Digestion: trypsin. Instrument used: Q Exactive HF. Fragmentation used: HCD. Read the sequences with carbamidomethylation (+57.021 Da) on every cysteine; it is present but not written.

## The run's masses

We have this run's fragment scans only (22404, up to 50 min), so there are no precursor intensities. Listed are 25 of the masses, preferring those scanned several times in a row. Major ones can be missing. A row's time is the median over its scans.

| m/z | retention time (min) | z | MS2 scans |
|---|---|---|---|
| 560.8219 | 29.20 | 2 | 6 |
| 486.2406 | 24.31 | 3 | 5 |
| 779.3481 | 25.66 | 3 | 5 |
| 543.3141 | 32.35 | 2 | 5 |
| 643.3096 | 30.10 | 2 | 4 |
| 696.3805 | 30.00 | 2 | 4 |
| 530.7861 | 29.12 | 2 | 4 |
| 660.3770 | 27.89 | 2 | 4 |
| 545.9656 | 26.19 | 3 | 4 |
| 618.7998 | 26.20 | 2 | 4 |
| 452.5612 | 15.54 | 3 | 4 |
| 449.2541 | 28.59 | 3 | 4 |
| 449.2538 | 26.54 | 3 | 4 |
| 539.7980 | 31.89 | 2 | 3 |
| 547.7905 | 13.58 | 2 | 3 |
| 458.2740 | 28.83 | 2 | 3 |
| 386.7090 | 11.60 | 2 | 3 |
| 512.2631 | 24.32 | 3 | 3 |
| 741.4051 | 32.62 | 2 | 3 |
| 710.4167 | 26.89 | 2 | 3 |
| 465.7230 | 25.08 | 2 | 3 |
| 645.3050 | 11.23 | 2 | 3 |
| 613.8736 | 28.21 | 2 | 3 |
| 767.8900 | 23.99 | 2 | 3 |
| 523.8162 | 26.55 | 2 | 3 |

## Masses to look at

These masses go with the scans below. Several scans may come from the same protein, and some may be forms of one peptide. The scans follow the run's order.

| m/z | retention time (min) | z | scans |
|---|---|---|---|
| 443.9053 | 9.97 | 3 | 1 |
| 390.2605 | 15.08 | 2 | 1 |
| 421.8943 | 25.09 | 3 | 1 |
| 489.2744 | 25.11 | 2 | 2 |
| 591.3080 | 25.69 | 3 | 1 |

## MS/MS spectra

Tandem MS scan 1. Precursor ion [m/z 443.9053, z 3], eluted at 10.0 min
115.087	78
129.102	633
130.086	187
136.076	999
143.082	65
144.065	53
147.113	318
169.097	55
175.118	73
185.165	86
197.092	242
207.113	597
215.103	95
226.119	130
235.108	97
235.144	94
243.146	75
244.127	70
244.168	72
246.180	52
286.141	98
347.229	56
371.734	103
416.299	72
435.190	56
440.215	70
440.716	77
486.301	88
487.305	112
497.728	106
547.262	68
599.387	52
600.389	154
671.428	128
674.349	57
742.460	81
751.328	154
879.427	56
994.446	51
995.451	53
Peptide matches:
* KEIESQKGGEPK, 0.60
* KNSAIPSELNEK, 0.15
Labelled peaks (best match):
129.102: y1-H2O
130.086: y1-NH3
147.113: y1
244.127: y5^2
244.168: y2

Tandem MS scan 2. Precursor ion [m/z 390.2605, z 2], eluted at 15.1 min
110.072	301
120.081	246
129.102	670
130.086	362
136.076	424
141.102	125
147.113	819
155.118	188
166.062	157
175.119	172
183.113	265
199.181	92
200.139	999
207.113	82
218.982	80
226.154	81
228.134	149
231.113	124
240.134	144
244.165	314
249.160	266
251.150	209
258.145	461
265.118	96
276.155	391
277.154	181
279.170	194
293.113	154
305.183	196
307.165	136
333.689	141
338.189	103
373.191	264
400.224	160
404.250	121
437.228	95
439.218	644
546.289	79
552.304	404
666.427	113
Peptide matches: unassigned

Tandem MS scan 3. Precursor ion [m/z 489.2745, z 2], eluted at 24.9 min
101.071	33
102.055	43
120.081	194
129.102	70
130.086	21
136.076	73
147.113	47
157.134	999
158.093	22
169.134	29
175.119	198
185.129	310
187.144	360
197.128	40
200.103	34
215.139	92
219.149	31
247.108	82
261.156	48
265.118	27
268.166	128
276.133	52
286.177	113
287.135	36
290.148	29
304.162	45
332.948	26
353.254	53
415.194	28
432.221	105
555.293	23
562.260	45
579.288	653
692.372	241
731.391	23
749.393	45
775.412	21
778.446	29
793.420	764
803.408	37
Peptide matches:
* LANIDYLR, 0.55
Labelled peaks:
136.076: immonium Y
157.134: a2
158.093: y1-NH3
175.119: y1
185.129: b2
775.412: y6-H2O
793.420: y6

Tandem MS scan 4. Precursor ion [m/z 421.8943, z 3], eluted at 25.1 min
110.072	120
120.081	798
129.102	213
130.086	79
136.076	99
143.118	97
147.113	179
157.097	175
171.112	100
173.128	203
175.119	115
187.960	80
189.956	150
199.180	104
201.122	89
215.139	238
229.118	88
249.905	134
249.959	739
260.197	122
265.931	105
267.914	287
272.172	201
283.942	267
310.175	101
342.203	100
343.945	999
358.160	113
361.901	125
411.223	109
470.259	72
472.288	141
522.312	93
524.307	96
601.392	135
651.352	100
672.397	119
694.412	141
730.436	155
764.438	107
Peptide matches:
* SPSDILELHPR, 0.85
Labelled peaks:
110.072: immonium H
157.097: a2
175.119: y1
272.172: y2
522.312: y4
651.352: y5
764.438: y6

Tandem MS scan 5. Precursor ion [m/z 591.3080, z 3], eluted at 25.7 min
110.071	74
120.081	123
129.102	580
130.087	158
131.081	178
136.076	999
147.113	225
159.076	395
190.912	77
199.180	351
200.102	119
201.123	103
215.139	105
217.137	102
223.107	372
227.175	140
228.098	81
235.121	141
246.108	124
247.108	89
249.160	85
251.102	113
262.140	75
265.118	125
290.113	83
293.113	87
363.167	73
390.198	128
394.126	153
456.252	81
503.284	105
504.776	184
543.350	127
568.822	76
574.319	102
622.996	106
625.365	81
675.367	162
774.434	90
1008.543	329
Peptide matches:
* KENSHPAPQQPSQPVK, 0.60
Labelled peaks:
110.071: immonium H
129.102: y1-H2O
130.087: y1-NH3
147.113: y1
456.252: y8^2
504.776: y9^2
1008.543: y9

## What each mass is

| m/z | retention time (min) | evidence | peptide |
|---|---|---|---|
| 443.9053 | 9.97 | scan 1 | KEIESQKGGEPK (uncertain) |
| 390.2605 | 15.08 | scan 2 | not assigned |
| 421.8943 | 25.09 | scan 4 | SPSDILELHPR |
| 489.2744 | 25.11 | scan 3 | LANIDYLR (uncertain) |
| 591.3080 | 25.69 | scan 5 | KENSHPAPQQPSQPVK (uncertain) |